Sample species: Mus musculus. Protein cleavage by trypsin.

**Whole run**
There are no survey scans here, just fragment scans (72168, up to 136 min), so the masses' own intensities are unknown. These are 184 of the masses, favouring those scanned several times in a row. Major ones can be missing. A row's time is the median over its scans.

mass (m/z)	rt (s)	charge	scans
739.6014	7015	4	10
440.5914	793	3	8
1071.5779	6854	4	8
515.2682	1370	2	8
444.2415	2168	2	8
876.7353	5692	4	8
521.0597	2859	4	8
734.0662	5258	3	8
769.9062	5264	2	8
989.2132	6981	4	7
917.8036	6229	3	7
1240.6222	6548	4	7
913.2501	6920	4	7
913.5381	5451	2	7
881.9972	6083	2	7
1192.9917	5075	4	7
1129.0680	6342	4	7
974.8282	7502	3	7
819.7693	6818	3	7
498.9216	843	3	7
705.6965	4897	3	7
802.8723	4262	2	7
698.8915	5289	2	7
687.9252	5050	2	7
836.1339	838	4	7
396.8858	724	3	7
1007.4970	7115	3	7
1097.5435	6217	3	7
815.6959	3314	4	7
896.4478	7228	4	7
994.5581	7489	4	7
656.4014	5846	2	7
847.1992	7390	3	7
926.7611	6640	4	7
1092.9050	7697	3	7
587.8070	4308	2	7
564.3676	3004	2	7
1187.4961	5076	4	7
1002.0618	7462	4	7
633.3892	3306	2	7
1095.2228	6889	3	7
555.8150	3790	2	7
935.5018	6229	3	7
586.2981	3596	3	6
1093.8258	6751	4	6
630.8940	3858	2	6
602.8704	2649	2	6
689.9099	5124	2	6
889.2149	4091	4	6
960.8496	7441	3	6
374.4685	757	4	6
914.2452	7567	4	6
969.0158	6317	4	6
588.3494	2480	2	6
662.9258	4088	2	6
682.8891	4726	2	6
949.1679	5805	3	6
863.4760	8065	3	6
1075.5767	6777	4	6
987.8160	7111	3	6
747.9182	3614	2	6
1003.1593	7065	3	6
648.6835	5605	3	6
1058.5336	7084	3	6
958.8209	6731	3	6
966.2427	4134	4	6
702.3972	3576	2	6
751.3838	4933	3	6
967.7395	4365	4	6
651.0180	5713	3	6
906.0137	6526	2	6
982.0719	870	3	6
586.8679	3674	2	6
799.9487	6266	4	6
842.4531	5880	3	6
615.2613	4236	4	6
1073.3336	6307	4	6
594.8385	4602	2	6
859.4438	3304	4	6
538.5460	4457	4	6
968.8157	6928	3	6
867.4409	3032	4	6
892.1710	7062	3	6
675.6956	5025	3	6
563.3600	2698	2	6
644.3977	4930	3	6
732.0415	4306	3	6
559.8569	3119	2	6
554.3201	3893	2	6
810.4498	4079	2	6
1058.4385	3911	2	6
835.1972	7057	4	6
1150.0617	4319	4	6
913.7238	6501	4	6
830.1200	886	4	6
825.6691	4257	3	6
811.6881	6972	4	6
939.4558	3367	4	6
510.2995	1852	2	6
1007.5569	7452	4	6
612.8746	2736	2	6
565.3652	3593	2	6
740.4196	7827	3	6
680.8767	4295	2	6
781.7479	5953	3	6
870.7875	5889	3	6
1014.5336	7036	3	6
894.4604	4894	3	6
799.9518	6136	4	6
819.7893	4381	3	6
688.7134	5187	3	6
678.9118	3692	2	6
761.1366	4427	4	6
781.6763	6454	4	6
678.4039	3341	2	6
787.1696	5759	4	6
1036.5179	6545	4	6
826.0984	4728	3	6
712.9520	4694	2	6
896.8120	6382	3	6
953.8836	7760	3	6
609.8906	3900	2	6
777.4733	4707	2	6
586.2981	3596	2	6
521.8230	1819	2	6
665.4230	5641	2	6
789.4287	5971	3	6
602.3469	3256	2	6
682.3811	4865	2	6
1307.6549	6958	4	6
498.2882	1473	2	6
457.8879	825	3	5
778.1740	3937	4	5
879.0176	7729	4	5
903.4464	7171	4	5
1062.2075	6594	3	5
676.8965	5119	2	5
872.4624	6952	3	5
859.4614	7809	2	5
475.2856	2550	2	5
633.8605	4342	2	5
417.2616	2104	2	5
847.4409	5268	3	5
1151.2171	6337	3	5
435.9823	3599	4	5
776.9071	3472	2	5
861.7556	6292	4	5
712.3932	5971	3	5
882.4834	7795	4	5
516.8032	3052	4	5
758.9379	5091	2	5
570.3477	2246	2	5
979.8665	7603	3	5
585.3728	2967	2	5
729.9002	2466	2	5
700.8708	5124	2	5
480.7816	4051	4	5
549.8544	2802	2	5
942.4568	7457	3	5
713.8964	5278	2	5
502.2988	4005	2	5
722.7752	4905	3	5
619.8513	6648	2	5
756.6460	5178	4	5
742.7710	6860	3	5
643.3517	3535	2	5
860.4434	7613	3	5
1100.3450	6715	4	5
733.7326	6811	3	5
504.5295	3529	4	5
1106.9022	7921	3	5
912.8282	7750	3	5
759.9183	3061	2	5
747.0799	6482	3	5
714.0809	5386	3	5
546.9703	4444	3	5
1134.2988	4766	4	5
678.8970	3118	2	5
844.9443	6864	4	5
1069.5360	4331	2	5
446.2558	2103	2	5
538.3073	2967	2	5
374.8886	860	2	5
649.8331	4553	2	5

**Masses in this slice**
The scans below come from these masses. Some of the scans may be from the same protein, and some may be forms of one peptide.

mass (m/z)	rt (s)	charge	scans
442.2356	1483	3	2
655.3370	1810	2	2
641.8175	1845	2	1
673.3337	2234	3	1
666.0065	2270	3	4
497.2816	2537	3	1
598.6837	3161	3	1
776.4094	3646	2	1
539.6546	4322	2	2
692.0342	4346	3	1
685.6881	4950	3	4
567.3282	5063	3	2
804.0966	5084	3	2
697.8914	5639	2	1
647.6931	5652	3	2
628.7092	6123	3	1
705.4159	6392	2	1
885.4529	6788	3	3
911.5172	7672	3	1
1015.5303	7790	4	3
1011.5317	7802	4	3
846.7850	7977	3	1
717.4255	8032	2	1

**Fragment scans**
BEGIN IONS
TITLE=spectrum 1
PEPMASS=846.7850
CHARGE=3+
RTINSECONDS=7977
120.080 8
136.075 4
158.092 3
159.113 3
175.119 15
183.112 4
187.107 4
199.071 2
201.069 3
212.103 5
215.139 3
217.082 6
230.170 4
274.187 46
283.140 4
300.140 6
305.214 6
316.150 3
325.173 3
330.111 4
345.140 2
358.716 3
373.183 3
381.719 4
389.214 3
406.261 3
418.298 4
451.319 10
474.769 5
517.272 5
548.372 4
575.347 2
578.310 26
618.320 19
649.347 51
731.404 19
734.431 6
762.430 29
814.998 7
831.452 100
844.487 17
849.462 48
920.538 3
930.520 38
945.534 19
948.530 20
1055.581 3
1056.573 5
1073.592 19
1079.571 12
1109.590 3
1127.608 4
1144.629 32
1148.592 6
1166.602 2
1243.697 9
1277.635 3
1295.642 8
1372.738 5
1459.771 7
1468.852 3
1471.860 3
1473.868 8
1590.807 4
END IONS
Candidate peptides: {"(tmtpro)-TGDAISVMSEVAQTLLTQDVR": "99%"}
Annotated peaks: 175.119: y1 +R, 274.187: y2 +V, 389.214: y3 +D, 517.272: y4 +Q, 618.320: y5 +T, 731.404: y6 +L, 844.487: y7 +L, 945.534: y8 +T, 1073.592: y9 +Q, 1144.629: y10 +A, 1243.697: y11 +V, 1372.738: y12 +E, 1459.771: y13 +S, 1590.807: y14 +M, 406.261: b1 +(tmtpro)-T, 578.310: b3 +GD, 649.347: b4 +A, 762.430: b5 +I, 849.462: b6 +S, 948.530: b7 +V, 1079.571: b8 +M, 1166.602: b9 +S, 1295.642: b10 +E, 158.092: y1-NH3, 1055.581: y9-H2O, 1056.573: y9-NH3, 1127.608: y10-NH3, 831.452: b6-H2O, 930.520: b7-H2O, 1148.592: b9-H2O, 1277.635: b10-H2O, 734.431: a5, 920.538: a7, 159.113: int(SV-CO), 187.107: int(SV), 199.071: int(SE-H2O), 215.139: int(TL), 217.082: int(SE), 316.150: int(SEV), 345.140: int(TQD), 305.214: cleaved tag

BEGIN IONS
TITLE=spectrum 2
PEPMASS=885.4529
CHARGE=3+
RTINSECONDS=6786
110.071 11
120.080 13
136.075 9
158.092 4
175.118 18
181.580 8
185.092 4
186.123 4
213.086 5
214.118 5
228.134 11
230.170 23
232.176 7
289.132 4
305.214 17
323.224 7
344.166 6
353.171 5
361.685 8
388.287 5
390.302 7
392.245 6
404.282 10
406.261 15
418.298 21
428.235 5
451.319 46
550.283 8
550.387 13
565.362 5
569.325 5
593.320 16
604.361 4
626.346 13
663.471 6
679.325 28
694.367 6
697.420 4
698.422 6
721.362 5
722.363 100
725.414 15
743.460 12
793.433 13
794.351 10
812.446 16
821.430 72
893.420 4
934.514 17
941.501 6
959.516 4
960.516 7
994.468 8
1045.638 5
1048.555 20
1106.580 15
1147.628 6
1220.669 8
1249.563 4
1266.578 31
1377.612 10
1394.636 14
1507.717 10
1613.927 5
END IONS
Candidate peptides: {"(tmtpro)-SSNEVLNVIQGNTTVDELMMR": "99%"}
Annotated peaks: 175.118: y1 +R, 550.283: y4 +LMM, 679.325: y5 +E, 794.351: y6 +D, 893.420: y7 +V, 994.468: y8 +T, 1266.578: y11 +GNT, 1394.636: y12 +Q, 1507.717: y13 +I, 392.245: b1 +(tmtpro)-S, 593.320: b3 +SN, 722.363: b4 +E, 821.430: b5 +V, 934.514: b6 +L, 1048.555: b7 +N, 1147.628: b8 +V, 158.092: y1-NH3, 289.132: y2-NH3, 1249.563: y11-NH3, 1377.612: y12-NH3, 694.367: a4, 793.433: a5, 186.123: int(NV-CO), 214.118: int(NV), 228.134: int(LN), 305.214: cleaved tag

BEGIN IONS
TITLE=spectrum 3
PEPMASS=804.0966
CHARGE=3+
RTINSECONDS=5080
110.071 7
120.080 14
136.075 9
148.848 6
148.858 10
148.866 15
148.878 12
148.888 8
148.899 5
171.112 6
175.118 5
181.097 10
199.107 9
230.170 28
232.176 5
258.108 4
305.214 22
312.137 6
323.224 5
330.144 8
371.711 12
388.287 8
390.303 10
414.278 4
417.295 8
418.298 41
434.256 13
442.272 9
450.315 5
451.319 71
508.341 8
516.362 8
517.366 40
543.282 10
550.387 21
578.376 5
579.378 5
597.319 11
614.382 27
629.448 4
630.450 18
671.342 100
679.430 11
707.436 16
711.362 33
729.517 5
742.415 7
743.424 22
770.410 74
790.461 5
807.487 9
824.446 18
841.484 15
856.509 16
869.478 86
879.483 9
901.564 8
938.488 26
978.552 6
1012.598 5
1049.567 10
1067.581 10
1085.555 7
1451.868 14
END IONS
Candidate peptides: {"(tmtpro)-EYNLNFSGSSTVQEVK(tmtpro)": "99%"}
Annotated peaks: 451.319: y1 +K(tmtpro), 550.387: y2 +V, 679.430: y3 +E, 807.487: y4 +Q, 434.256: b1 +(tmtpro)-E, 597.319: b2 +Y, 711.362: b3 +N, 824.446: b4 +L, 938.488: b5 +N, 1085.555: b6 +F, 790.461: y4-NH3, 120.080: F immonium, 136.075: Y immonium, 305.214: cleaved tag

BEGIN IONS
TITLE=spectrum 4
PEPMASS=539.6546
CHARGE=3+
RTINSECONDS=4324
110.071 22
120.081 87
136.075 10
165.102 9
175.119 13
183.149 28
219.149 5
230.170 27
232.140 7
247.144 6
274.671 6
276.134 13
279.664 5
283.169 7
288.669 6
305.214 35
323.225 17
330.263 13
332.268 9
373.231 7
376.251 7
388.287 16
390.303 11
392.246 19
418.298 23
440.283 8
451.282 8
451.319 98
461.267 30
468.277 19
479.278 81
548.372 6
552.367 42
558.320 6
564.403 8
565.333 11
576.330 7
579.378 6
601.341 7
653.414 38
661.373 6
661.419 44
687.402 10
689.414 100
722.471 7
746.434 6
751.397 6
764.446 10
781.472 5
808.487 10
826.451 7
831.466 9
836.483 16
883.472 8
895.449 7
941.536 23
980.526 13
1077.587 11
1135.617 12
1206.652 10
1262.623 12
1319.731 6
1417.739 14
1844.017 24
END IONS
Candidate peptides: {"(tmtpro)-SSPIFQTTK(tmtpro)": "99%"}
Annotated peaks: 451.319: y1 +K(tmtpro), 552.367: y2 +T, 653.414: y3 +T, 781.472: y4 +Q, 392.246: b1 +(tmtpro)-S, 479.278: b2 +S, 576.330: b3 +P, 689.414: b4 +I, 836.483: b5 +F, 764.446: y4-NH3, 461.267: b2-H2O, 558.320: b3-H2O, 451.282: a2, 661.419: a4, 808.487: a5, 276.134: int(FQ), 120.081: F immonium, 305.214: cleaved tag

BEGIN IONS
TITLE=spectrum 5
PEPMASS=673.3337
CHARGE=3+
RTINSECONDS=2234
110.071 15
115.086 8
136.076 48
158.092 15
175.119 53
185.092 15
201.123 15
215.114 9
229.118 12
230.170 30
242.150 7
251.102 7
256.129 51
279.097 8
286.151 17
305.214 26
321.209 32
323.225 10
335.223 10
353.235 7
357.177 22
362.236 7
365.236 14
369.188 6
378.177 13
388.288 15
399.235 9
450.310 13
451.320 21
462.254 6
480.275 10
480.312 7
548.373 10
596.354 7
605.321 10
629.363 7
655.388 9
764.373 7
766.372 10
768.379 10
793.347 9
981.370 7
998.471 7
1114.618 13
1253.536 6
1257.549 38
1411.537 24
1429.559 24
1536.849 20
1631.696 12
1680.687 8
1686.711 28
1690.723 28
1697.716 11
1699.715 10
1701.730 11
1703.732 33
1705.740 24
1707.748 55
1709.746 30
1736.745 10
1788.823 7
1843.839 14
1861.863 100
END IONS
Candidate peptides: unknown

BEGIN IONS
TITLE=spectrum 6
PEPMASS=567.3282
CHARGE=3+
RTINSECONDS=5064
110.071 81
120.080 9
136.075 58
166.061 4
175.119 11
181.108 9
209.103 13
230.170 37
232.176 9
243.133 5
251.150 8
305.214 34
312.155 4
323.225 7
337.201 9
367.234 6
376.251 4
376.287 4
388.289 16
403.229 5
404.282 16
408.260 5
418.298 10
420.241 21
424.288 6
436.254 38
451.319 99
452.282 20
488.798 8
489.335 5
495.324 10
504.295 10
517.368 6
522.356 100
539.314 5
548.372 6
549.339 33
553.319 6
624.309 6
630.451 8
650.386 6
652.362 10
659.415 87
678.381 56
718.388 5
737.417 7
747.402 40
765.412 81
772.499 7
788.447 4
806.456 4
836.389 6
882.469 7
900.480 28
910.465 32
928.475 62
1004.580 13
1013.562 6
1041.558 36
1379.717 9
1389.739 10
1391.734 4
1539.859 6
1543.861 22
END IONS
Candidate peptides: {"(tmtpro)-MLESYLHAK(tmtpro)": "99%"}
Annotated peaks: 451.319: y1 +K(tmtpro), 522.356: y2 +A, 659.415: y3 +H, 772.499: y4 +L, 436.254: b1 +(tmtpro)-M, 549.339: b2 +L, 678.381: b3 +E, 765.412: b4 +S, 928.475: b5 +Y, 1041.558: b6 +L, 1004.580: y6-H2O, 747.402: b4-H2O, 910.465: b5-H2O, 408.260: a1, 650.386: a3, 737.417: a4, 900.480: a5, 1013.562: a6, 181.108: int(HA-CO), 209.103: int(HA), 243.133: int(LE), 251.150: int(LH), 110.071: H immonium, 136.075: Y immonium, 305.214: cleaved tag

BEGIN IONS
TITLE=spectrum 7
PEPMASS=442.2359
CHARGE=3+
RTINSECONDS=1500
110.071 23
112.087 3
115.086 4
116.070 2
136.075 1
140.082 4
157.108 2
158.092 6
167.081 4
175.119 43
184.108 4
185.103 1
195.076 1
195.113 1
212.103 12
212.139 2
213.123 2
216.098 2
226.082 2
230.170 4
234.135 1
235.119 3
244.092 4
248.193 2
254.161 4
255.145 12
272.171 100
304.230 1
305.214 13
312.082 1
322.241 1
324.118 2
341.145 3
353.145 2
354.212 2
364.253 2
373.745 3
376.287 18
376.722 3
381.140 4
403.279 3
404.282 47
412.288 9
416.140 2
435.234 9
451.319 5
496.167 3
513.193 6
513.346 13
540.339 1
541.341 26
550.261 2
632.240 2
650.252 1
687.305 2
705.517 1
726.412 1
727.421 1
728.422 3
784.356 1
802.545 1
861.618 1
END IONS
Candidate peptides: {"(tmtpro)-VHPNEGDPR": "99%"}
Annotated peaks: 175.119: y1 +R, 272.171: y2 +P, 687.305: y6, 784.356: y7 +P, 404.282: b1 +(tmtpro)-V, 541.341: b2 +H, 376.722: b4^2 +PN, 157.108: y1-H2O, 158.092: y1-NH3, 254.161: y2-H2O, 255.145: y2-NH3, 376.287: a1, 513.346: a2, 184.108: int(PN-CO), 212.103: int(PN), 216.098: int(NE-CO), 226.082: int(NE-H2O), 235.119: int(HP), 244.092: int(NE), 341.145: int(PNE), 416.140: int(NEGD), 513.193: int(PNEGD), 110.071: H immonium, 112.087: R-NH3 immonium, 305.214: cleaved tag

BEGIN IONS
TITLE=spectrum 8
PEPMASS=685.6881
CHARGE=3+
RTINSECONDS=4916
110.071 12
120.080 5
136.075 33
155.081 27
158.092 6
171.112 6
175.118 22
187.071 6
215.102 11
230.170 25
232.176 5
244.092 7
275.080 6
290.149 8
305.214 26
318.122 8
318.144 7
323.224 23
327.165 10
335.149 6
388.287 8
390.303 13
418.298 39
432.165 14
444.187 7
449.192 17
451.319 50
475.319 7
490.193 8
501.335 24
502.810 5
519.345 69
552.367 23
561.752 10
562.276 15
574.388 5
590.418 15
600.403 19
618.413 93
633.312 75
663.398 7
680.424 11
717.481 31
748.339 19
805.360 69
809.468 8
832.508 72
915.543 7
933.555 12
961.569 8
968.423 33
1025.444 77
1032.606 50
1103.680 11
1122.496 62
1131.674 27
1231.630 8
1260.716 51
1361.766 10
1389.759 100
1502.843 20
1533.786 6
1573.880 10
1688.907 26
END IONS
Candidate peptides: {"(tmtpro)-LTVVDTPGYGDAINC(cam)R": "99%"}
Annotated peaks: 175.118: y1 +R, 335.149: y2 +C(cam), 449.192: y3 +N, 562.276: y4 +I, 633.312: y5 +A, 748.339: y6 +D, 805.360: y7 +G, 968.423: y8 +Y, 1025.444: y9 +G, 1122.496: y10 +P, 561.752: y10^2, 418.298: b1 +(tmtpro)-L, 519.345: b2 +T, 618.413: b3 +V, 717.481: b4 +V, 832.508: b5 +D, 933.555: b6 +T, 158.092: y1-NH3, 318.122: y2-NH3, 432.165: y3-NH3, 501.335: b2-H2O, 600.403: b3-H2O, 915.543: b6-H2O, 390.303: a1, 590.418: a3, 155.081: int(PG), 187.071: int(DA), 215.102: int(VD), 244.092: int(GDA), 275.080: int(NC(cam)), 318.144: int(PGY), 490.193: int(PGYGD), 136.075: Y immonium, 305.214: cleaved tag

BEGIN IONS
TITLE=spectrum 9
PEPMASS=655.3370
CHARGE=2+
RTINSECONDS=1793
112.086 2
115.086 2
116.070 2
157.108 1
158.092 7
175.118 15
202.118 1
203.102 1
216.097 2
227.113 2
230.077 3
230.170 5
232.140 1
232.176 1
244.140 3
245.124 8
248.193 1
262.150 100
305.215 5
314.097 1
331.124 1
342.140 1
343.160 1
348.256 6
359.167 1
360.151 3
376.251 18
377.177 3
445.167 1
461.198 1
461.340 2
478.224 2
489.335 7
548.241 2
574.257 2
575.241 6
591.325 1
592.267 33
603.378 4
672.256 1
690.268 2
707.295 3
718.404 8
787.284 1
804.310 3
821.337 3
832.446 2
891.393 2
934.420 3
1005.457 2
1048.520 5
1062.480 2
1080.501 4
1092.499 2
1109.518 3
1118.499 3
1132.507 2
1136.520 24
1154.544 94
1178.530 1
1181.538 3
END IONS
Candidate peptides: {"(tmtpro)-AINDNTN(deam)SR": "99%"}
Annotated peaks: 175.118: y1 +R, 262.150: y2 +S, 377.177: y3 +N(deam), 478.224: y4 +T, 592.267: y5 +N, 707.295: y6 +D, 821.337: y7 +N, 934.420: y8 +I, 376.251: b1 +(tmtpro)-A, 489.335: b2 +I, 603.378: b3 +N, 718.404: b4 +D, 832.446: b5 +N, 1048.520: b7 +TN(deam), 157.108: y1-H2O, 158.092: y1-NH3, 244.140: y2-H2O, 245.124: y2-NH3, 359.167: y3-H2O, 360.151: y3-NH3, 461.198: y4-NH3, 574.257: y5-H2O, 575.241: y5-NH3, 690.268: y6-NH3, 804.310: y7-NH3, 348.256: a1, 461.340: a2, 216.097: int(NT), 230.077: int(ND), 331.124: int(DNT), 343.160: int(IND), 445.167: int(NDNT), 112.086: R-NH3 immonium, 305.215: cleaved tag

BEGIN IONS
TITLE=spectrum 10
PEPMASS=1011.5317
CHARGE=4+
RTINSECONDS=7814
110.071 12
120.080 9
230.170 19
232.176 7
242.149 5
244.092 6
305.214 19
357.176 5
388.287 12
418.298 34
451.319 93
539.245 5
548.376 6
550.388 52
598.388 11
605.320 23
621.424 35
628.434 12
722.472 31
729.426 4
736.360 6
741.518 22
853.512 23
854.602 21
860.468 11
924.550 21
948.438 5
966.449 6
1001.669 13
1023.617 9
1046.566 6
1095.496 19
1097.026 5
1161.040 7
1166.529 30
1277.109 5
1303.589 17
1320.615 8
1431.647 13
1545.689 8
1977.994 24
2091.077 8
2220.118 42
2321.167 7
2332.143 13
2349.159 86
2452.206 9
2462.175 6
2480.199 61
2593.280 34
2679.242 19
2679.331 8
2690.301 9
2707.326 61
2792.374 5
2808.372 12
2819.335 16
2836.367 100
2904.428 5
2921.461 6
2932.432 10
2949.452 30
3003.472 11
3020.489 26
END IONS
Candidate peptides: {"(tmtpro)-GQDMETEAHQNK(tmtpro)LEEMINELAVAMTAVK(tmtpro)": "99%"}
Annotated peaks: 451.319: y1 +K(tmtpro), 550.388: y2 +V, 621.424: y3 +A, 722.472: y4 +T, 853.512: y5 +M, 924.550: y6 +A, 1023.617: y7 +V, 605.320: b3 +(tmtpro)-GQD, 736.360: b4 +M, 966.449: b6 +ET, 1095.496: b7 +E, 1166.529: b8 +A, 1303.589: b9 +H, 1431.647: b10 +Q, 1545.689: b11 +N, 1977.994: b12 +K(tmtpro), 2091.077: b13 +L, 2220.118: b14 +E, 2349.159: b15 +E, 2480.199: b16 +M, 2593.280: b17 +I, 2707.326: b18 +N, 2836.367: b19 +E, 2949.452: b20 +L, 3020.489: b21 +A, 948.438: b6-H2O, 2332.143: b15-NH3, 2462.175: b16-H2O, 2690.301: b18-NH3, 2819.335: b19-NH3, 2932.432: b20-NH3, 3003.472: b21-NH3, 2321.167: a15, 2452.206: a16, 2679.331: a18, 2808.372: a19, 2921.461: a20, 242.149: int(AVA), 244.092: int(QD), 357.176: int(INE), 110.071: H immonium, 305.214: cleaved tag

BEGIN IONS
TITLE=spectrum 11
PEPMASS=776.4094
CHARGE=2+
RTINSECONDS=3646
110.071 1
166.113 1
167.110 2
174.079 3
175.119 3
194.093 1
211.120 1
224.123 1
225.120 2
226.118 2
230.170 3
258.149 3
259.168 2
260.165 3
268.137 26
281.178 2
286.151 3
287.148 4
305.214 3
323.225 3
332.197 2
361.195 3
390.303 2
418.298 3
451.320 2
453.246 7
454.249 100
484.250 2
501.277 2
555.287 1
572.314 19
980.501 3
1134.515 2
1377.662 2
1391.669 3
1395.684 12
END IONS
Candidate peptides: {"(tmtpro)-LC(cam)SSLDAPQTR": "90%"}
Annotated peaks: 175.119: y1 +R, 501.277: y4 +PQT, 572.314: y5 +A, 1134.515: y10, 418.298: b1 +(tmtpro)-L, 980.501: b6, 484.250: y4-NH3, 555.287: y5-NH3, 390.303: a1, 305.214: cleaved tag

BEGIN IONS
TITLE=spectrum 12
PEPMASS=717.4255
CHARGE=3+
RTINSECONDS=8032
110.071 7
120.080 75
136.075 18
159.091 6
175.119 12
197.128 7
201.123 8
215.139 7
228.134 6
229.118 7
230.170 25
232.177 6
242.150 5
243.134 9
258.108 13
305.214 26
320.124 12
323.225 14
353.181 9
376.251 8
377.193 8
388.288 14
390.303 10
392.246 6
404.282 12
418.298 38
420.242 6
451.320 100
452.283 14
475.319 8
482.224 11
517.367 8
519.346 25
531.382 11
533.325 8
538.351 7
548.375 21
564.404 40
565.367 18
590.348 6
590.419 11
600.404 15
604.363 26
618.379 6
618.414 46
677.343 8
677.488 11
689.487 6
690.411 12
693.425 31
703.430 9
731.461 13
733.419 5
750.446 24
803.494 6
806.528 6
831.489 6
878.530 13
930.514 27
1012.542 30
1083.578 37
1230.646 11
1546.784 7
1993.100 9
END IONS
Candidate peptides: {"(tmtpro)-FLQGFDAFLELLK(tmtpro) at M+1": "99%"}
Annotated peaks: 451.320: y1 +K(tmtpro), 564.404: y2 +L, 677.488: y3 +L, 806.528: y4 +E, 452.283: b1 +(tmtpro)-F, 565.367: b2 +L, 693.425: b3 +Q, 750.446: b4 +G, 1012.542: b6 +FD, 1083.578: b7 +A, 1230.646: b8 +F, 733.419: b4-NH3, 320.124: int(GFD), 120.080: F immonium, 305.214: cleaved tag

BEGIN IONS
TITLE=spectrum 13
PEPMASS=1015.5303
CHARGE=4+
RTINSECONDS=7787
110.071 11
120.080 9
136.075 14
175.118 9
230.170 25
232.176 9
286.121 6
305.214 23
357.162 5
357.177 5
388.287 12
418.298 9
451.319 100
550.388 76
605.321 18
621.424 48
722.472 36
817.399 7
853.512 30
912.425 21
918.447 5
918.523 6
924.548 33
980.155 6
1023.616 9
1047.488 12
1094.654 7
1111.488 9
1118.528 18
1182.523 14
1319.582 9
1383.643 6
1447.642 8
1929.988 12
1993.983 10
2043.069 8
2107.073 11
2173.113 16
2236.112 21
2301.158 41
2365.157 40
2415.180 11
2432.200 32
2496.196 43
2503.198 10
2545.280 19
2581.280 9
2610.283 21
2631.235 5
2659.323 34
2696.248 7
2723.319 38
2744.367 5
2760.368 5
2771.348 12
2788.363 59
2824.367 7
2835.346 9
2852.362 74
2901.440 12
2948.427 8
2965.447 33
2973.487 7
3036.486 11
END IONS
Compared with scan 10, the neutral mass is about 15.99 Da heavier. Recurring here: scan 10's b3, y1, y2, y3, y4, y5, y6 and y7. Shifted by that mass: scan 10's b7 to 1111.488, b8 to 1182.523, b9 to 1319.582, b10 to 1447.642, b12 to 1993.983.
Candidate peptides: {"(tmtpro)-GQDM(ox)ETEAHQNK(tmtpro)LEEMINELAVAMTAVK(tmtpro)": "99%"}
Annotated peaks: 451.319: y1 +K(tmtpro), 550.388: y2 +V, 621.424: y3 +A, 722.472: y4 +T, 853.512: y5 +M, 924.548: y6 +A, 1023.616: y7 +V, 1094.654: y8 +A, 605.321: b3 +(tmtpro)-GQD, 1111.488: b7, 1182.523: b8 +A, 1319.582: b9 +H, 1447.642: b10 +Q, 1993.983: b12 +NK(tmtpro), 2107.073: b13 +L, 2236.112: b14 +E, 2365.157: b15 +E, 2496.196: b16 +M, 2723.319: b18 +IN, 2852.362: b19 +E, 2965.447: b20 +L, 3036.486: b21 +A, 817.399: b5-CH4SO, 918.447: b6-CH4SO, 1047.488: b7-CH4SO, 1118.528: b8-CH4SO, 1383.643: b10-CH4SO, 1929.988: b12-CH4SO, 2043.069: b13-CH4SO, 2301.158: b15-CH4SO, 2432.200: b16-CH4SO, 2545.280: b17-CH4SO, 2659.323: b18-CH4SO, 2788.363: b19-CH4SO, 2835.346: b19-NH3, 2901.440: b20-CH4SO, 2948.427: b20-NH3, 2824.367: a19, 357.177: int(INE), 110.071: H immonium, 305.214: cleaved tag

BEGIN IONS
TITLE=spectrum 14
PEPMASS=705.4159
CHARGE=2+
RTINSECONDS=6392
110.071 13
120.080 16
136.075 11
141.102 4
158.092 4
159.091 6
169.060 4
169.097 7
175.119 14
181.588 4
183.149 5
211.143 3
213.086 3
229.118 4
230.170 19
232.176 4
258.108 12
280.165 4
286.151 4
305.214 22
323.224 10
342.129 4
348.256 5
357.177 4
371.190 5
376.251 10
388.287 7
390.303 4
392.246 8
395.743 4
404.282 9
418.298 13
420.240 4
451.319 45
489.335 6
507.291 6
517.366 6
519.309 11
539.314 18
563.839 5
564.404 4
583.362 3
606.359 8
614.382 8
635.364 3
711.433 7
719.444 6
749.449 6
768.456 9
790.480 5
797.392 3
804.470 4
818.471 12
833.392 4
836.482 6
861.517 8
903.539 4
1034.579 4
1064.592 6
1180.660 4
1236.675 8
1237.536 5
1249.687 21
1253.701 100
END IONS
Candidate peptides: {"(tmtpro)-AMVLAAFVQR": "99%"}
Annotated peaks: 175.119: y1 +R, 804.470: y7, 903.539: y8 +V, 1034.579: y9 +M, 376.251: b1 +(tmtpro)-A, 507.291: b2 +M, 606.359: b3 +V, 719.444: b4 +L, 790.480: b5 +A, 861.517: b6 +A, 158.092: y1-NH3, 286.151: y2-NH3, 348.256: a1, 120.080: F immonium, 305.214: cleaved tag

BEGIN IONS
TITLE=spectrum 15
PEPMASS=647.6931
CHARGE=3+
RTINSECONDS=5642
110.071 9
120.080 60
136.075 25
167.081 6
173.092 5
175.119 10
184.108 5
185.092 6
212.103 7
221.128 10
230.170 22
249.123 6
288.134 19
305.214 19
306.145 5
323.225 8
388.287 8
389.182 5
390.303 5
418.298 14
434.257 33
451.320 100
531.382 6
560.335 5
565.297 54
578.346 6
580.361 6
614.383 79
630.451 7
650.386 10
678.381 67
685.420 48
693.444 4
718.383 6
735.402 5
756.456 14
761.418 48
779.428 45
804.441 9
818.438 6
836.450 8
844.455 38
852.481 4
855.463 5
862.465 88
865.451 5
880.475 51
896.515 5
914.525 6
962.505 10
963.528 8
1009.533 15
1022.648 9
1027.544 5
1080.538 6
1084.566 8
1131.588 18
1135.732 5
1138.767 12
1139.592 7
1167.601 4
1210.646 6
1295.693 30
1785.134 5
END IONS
Candidate peptides: {"(tmtpro)-EMLTTFGTAAYK(tmtpro)": "99%"}
Annotated peaks: 451.320: y1 +K(tmtpro), 614.383: y2 +Y, 685.420: y3 +A, 756.456: y4 +A, 914.525: y6 +GT, 434.257: b1 +(tmtpro)-E, 565.297: b2 +M, 678.381: b3 +L, 779.428: b4 +T, 880.475: b5 +T, 1027.544: b6 +F, 1084.566: b7 +G, 896.515: y6-H2O, 761.418: b4-H2O, 862.465: b5-H2O, 1009.533: b6-H2O, 1167.601: b8-H2O, 650.386: a3, 852.481: a5, 173.092: int(TA), 221.128: int(TF-CO), 249.123: int(TF), 288.134: int(TFG-H2O), 306.145: int(TFG), 120.080: F immonium, 136.075: Y immonium, 305.214: cleaved tag

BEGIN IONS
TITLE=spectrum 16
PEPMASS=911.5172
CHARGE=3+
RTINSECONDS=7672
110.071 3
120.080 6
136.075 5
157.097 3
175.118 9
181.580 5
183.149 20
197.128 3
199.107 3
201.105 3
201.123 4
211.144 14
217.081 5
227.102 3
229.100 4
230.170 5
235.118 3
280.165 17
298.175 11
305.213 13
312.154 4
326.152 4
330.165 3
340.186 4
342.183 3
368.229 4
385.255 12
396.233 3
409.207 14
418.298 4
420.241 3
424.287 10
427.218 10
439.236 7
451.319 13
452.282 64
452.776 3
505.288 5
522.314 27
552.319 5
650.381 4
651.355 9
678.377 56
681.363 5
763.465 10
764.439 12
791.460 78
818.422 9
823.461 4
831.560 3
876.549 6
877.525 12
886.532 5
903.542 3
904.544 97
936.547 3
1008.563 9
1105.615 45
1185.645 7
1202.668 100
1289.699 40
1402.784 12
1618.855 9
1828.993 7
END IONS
Candidate peptides: {"(tmtpro)-FPELLPLSELSPPMLIEHPLR": "99%"}
Annotated peaks: 175.118: y1 +R, 385.255: y3 +PL, 522.314: y4 +H, 651.355: y5 +E, 764.439: y6 +I, 877.525: y7 +L, 1008.563: y8 +M, 1105.615: y9 +P, 1202.668: y10 +P, 1289.699: y11 +S, 1402.784: y12 +L, 1618.855: y14 +SE, 1828.993: y16 +PL, 452.282: b1 +(tmtpro)-F, 678.377: b3 +PE, 791.460: b4 +L, 904.544: b5 +L, 368.229: y3-NH3, 505.288: y4-NH3, 1185.645: y10-NH3, 886.532: b5-H2O, 424.287: a1, 650.381: a3, 763.465: a4, 876.549: a5, 183.149: int(LP-CO), 199.107: int(PE-CO), 201.105: int(PM-CO), 201.123: int(LS), 211.144: int(LP), 217.081: int(SE), 227.102: int(PE), 229.100: int(PM), 235.118: int(HP), 280.165: int(PLS-H2O), 298.175: int(PLS), 312.154: int(LSE-H2O), 326.152: int(PPM), 330.165: int(LSE), 340.186: int(PEL), 342.183: int(PML), 427.218: int(PLSE), 439.236: int(PPML), 552.319: int(PPMLI), 681.363: int(PPMLIE), 110.071: H immonium, 120.080: F immonium, 305.213: cleaved tag

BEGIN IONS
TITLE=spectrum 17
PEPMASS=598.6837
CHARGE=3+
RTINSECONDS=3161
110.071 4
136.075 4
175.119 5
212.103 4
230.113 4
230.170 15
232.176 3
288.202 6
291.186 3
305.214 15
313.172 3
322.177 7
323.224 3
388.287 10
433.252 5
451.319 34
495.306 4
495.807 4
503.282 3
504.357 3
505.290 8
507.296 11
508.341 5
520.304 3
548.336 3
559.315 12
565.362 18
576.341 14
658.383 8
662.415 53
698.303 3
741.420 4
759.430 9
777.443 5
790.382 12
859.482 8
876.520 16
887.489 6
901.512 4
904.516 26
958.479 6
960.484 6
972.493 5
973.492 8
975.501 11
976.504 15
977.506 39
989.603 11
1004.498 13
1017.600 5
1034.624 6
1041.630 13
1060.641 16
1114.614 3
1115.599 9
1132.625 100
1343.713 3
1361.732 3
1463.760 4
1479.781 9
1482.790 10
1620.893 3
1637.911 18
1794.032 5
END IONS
Candidate peptides: {"(tmtpro)-RDVTQLDPNK(tmtpro)": "99%"}
Annotated peaks: 451.319: y1 +K(tmtpro), 565.362: y2 +N, 662.415: y3 +P, 777.443: y4 +D, 576.341: b2 +(tmtpro)-RD, 904.516: b5 +VTQ, 1017.600: b6 +L, 1132.625: b7 +D, 1343.713: b9 +PN, 548.336: y2-NH3, 559.315: b2-NH3, 658.383: b3-NH3, 759.430: b4-NH3, 887.489: b5-NH3, 1114.614: b7-H2O, 1115.599: b7-NH3, 876.520: a5, 989.603: a6, 1794.032: precursor, 212.103: int(PN), 230.113: int(TQ), 305.214: cleaved tag

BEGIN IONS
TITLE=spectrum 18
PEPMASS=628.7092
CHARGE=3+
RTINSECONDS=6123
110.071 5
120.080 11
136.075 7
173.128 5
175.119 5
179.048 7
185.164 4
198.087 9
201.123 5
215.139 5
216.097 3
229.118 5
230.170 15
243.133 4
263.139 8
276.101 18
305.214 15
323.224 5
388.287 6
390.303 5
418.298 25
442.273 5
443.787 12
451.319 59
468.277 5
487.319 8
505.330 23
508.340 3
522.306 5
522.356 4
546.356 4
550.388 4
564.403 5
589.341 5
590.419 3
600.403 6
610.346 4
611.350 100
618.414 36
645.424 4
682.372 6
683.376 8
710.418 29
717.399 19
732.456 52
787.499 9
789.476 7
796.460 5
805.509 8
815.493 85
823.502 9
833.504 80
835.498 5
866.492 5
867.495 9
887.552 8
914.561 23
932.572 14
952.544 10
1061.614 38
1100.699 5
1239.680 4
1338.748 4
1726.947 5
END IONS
Candidate peptides: {"(tmtpro)-LSLNTVELVC(cam)K(tmtpro)": "99%"}
Annotated peaks: 451.319: y1 +K(tmtpro), 611.350: y2 +C(cam), 710.418: y3 +V, 823.502: y4 +L, 952.544: y5 +E, 418.298: b1 +(tmtpro)-L, 505.330: b2 +S, 618.414: b3 +L, 732.456: b4 +N, 833.504: b5 +T, 932.572: b6 +V, 1061.614: b7 +E, 487.319: b2-H2O, 600.403: b3-H2O, 815.493: b5-H2O, 914.561: b6-H2O, 390.303: a1, 590.419: a3, 805.509: a5, 173.128: int(SL-CO), 198.087: int(NT-H2O), 201.123: int(SL), 215.139: int(EL-CO), 216.097: int(NT), 229.118: int(VE), 243.133: int(EL), 305.214: cleaved tag

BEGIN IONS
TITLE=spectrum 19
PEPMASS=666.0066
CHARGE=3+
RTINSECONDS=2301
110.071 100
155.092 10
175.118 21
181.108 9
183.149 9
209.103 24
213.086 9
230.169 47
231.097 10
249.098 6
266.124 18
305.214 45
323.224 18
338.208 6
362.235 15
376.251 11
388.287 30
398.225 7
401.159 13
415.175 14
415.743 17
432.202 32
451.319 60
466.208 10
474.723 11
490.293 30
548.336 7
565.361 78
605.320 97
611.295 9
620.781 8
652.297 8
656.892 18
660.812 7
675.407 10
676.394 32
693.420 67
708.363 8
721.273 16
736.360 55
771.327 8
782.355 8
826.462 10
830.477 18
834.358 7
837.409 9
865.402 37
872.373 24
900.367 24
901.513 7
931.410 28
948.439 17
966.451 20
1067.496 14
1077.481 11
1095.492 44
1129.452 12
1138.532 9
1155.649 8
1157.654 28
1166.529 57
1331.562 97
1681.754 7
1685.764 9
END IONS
Relative to scan 10, this peptide measures about 2047.10 Da lighter. The peaks in common include that scan's b3, b4, b6, b7, b8 and y1.
Candidate peptides: {"(tmtpro)-GQDMETEAHQNK(tmtpro)": "99%"}
Annotated peaks: 451.319: y1 +K(tmtpro), 565.361: y2 +N, 693.420: y3 +Q, 830.477: y4 +H, 415.743: y4^2, 901.513: y5 +A, 362.235: b1 +(tmtpro)-G, 490.293: b2 +Q, 605.320: b3 +D, 736.360: b4 +M, 865.402: b5 +E, 966.451: b6 +T, 1095.492: b7 +E, 1166.529: b8 +A, 652.297: b9^2 +H, 548.336: y2-NH3, 675.407: y3-H2O, 676.394: y3-NH3, 948.439: b6-H2O, 1077.481: b7-H2O, 708.363: a4, 837.409: a5, 1067.496: a7, 1138.532: a8, 181.108: int(AH-CO), 209.103: int(AH), 213.086: int(ET-H2O), 231.097: int(ET), 266.124: int(HQ), 110.071: H immonium, 305.214: cleaved tag

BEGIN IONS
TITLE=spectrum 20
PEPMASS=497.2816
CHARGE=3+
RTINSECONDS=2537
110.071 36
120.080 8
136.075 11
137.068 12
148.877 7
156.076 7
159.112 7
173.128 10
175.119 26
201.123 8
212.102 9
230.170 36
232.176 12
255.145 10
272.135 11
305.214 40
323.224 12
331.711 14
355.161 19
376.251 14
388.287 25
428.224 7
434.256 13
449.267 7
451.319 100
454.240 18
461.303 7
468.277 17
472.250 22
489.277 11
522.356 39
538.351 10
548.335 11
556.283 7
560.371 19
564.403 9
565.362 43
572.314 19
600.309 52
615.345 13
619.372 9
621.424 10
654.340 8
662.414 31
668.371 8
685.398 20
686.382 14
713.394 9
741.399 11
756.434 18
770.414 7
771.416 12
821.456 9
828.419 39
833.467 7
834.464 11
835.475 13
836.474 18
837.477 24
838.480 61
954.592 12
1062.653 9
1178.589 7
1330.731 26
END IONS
Against scan 17, this peptide measures about 304.21 Da lighter. Shared peaks include scan 17's y1, y2 and y3. Shifted by that mass: scan 17's b2 to 272.135, b5 to 600.309, b6 to 713.394, b7 to 828.419.
Candidate peptides: {"RDVTQLDPNK(tmtpro)": "99%"}
Annotated peaks: 451.319: y1 +K(tmtpro), 565.362: y2 +N, 662.414: y3 +P, 331.711: y3^2, 272.135: b2 +RD, 472.250: b4 +VT, 600.309: b5 +Q, 713.394: b6 +L, 828.419: b7 +D, 548.335: y2-NH3, 454.240: b4-H2O, 572.314: a5, 685.398: a6, 305.214: cleaved tag

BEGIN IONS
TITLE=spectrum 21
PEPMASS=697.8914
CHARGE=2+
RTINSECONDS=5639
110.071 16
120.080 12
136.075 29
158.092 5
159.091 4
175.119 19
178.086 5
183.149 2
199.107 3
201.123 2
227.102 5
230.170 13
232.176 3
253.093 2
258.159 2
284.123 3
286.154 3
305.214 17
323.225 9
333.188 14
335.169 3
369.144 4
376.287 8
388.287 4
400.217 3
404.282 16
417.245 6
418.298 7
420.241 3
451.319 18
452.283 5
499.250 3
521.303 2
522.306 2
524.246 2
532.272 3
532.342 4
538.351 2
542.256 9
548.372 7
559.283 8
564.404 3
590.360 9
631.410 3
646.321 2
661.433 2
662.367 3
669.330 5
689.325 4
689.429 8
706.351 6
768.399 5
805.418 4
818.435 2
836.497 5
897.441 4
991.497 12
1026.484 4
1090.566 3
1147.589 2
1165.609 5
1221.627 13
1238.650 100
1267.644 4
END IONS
Candidate peptides: {"(tmtpro)-VWVFPEGTR": "99%"}
Annotated peaks: 175.119: y1 +R, 333.188: y3 +GT, 559.283: y5 +PE, 706.351: y6 +F, 805.418: y7 +V, 991.497: y8 +W, 404.282: b1 +(tmtpro)-V, 590.360: b2 +W, 689.429: b3 +V, 836.497: b4 +F, 158.092: y1-NH3, 542.256: y5-NH3, 689.325: y6-NH3, 376.287: a1, 661.433: a3, 284.123: int(PEG), 120.080: F immonium, 159.091: W immonium, 305.214: cleaved tag

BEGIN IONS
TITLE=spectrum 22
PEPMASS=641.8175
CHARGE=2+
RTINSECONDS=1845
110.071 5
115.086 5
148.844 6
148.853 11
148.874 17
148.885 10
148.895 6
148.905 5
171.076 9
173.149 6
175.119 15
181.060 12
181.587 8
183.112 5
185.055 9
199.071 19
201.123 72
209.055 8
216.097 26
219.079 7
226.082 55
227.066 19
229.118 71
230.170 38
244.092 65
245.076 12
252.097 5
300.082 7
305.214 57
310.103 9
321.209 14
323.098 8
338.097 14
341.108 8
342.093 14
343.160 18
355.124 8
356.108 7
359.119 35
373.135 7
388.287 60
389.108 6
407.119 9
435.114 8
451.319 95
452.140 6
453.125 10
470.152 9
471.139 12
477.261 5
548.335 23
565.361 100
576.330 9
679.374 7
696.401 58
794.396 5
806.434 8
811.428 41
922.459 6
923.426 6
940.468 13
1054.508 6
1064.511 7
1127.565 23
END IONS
Candidate peptides: {"VENEDMNK(tmtpro)": "99%"}
Annotated peaks: 451.319: y1 +K(tmtpro), 565.361: y2 +N, 696.401: y3 +M, 811.428: y4 +D, 940.468: y5 +E, 1054.508: y6 +N, 229.118: b2 +VE, 343.160: b3 +N, 548.335: y2-NH3, 679.374: y3-NH3, 794.396: y4-NH3, 922.459: y5-H2O, 201.123: a2, 216.097: int(EN-CO), 226.082: int(EN-H2O), 227.066: int(ED-H2O), 244.092: int(EN), 245.076: int(ED), 341.108: int(NED-H2O), 355.124: int(ENE-H2O), 359.119: int(NED), 373.135: int(ENE), 305.214: cleaved tag

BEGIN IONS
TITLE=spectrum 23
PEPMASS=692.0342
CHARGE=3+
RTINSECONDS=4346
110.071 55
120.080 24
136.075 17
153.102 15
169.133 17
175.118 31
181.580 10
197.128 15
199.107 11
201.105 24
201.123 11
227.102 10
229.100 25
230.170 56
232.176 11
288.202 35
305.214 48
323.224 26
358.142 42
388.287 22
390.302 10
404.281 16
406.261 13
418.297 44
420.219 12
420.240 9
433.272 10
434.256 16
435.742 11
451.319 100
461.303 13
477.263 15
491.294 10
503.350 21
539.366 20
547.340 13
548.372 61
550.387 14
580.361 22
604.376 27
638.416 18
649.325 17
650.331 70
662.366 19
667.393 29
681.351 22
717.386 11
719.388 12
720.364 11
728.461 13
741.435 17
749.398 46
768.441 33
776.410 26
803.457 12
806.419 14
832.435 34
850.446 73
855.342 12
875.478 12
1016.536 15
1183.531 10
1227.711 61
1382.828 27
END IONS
Candidate peptides: {"(tmtpro)-TEDVTPMEVTSEK(tmtpro)": "99%"}
Annotated peaks: 451.319: y1 +K(tmtpro), 580.361: y2 +E, 667.393: y3 +S, 768.441: y4 +T, 434.256: y5^2 +V, 406.261: b1 +(tmtpro)-T, 650.331: b3 +ED, 749.398: b4 +V, 850.446: b5 +T, 832.435: b5-H2O, 358.142: int(PME), 305.214: cleaved tag

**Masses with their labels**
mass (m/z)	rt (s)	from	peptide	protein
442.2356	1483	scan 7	(tmtpro)-VHPNEGDPR	Ubr2
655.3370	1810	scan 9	(tmtpro)-AINDNTN(deam)SR	Tmed2
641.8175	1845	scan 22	VENEDMNK(tmtpro)	Septin2
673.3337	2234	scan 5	not assigned	-
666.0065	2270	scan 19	(tmtpro)-GQDMETEAHQNK(tmtpro)	Tmed2
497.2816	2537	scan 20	RDVTQLDPNK(tmtpro)	Faf1
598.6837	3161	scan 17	(tmtpro)-RDVTQLDPNK(tmtpro)	Faf1
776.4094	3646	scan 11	(tmtpro)-LC(cam)SSLDAPQTR	Unc5c
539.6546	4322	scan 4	(tmtpro)-SSPIFQTTK(tmtpro)	Nfat5
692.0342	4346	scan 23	(tmtpro)-TEDVTPMEVTSEK(tmtpro)	Nfat5
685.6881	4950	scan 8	(tmtpro)-LTVVDTPGYGDAINC(cam)R	Septin2
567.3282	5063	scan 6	(tmtpro)-MLESYLHAK(tmtpro)	Carm1
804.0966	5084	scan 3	(tmtpro)-EYNLNFSGSSTVQEVK(tmtpro)	Faf1
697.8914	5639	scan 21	(tmtpro)-VWVFPEGTR	Agpat1
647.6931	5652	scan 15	(tmtpro)-EMLTTFGTAAYK(tmtpro)	Ubr2
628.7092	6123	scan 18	(tmtpro)-LSLNTVELVC(cam)K(tmtpro)	Unc5c
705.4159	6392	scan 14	(tmtpro)-AMVLAAFVQR	Ubr2
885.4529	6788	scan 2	(tmtpro)-SSNEVLNVIQGNTTVDELMMR	Faf1
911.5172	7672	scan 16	(tmtpro)-FPELLPLSELSPPMLIEHPLR	Ubr2
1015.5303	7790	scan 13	(tmtpro)-GQDM(ox)ETEAHQNK(tmtpro)LEEMINELAVAMTAVK(tmtpro)	Tmed2
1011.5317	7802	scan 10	(tmtpro)-GQDMETEAHQNK(tmtpro)LEEMINELAVAMTAVK(tmtpro)	Tmed2
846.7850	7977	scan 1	(tmtpro)-TGDAISVMSEVAQTLLTQDVR	Agpat1
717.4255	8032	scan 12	(tmtpro)-FLQGFDAFLELLK(tmtpro) at M+1	Ubr2

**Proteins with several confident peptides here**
- Scans 1 and 21: 2 peptides of 1-acyl-sn-glycerol-3-phosphate acyltransferase alpha (Agpat1, O35083). These scans cover residues 149-178 of its 285 residues.
- Scans 2, 3, 17 and 20: 3 peptides of FAS-associated factor 1 (Faf1, P54731). These scans cover residues 205-220, 458-478 and 621-630 of its 649 residues.
- Scans 4 and 23: 2 peptides of Nuclear factor of activated T-cells 5 (Nfat5, Q9WV30). These scans cover residues 603-615 and 617-625 of its 1534 residues.
- Scans 7, 12, 14, 15 and 16: 5 peptides of E3 ubiquitin-protein ligase UBR2 (Ubr2, Q6WKZ8). These scans cover residues 500-512, 634-654, 1123-1132, 1303-1314 and 1319-1327 of its 1755 residues.
- Scans 8 and 22: 2 peptides of Septin-2 (Septin2, P42208). These scans cover residues 97-112 and 311-318 of its 361 residues.
- Scans 9, 10, 13 and 19: 3 peptides of Transmembrane emp24 domain-containing protein 2 (Tmed2, Q9R0Q3). These scans cover residues 118-145 and 160-168 of its 201 residues.
- Scans 11 and 18: 2 peptides of Netrin receptor UNC5C (Unc5c, O08747). These scans cover residues 786-796 and 852-862 of its 931 residues.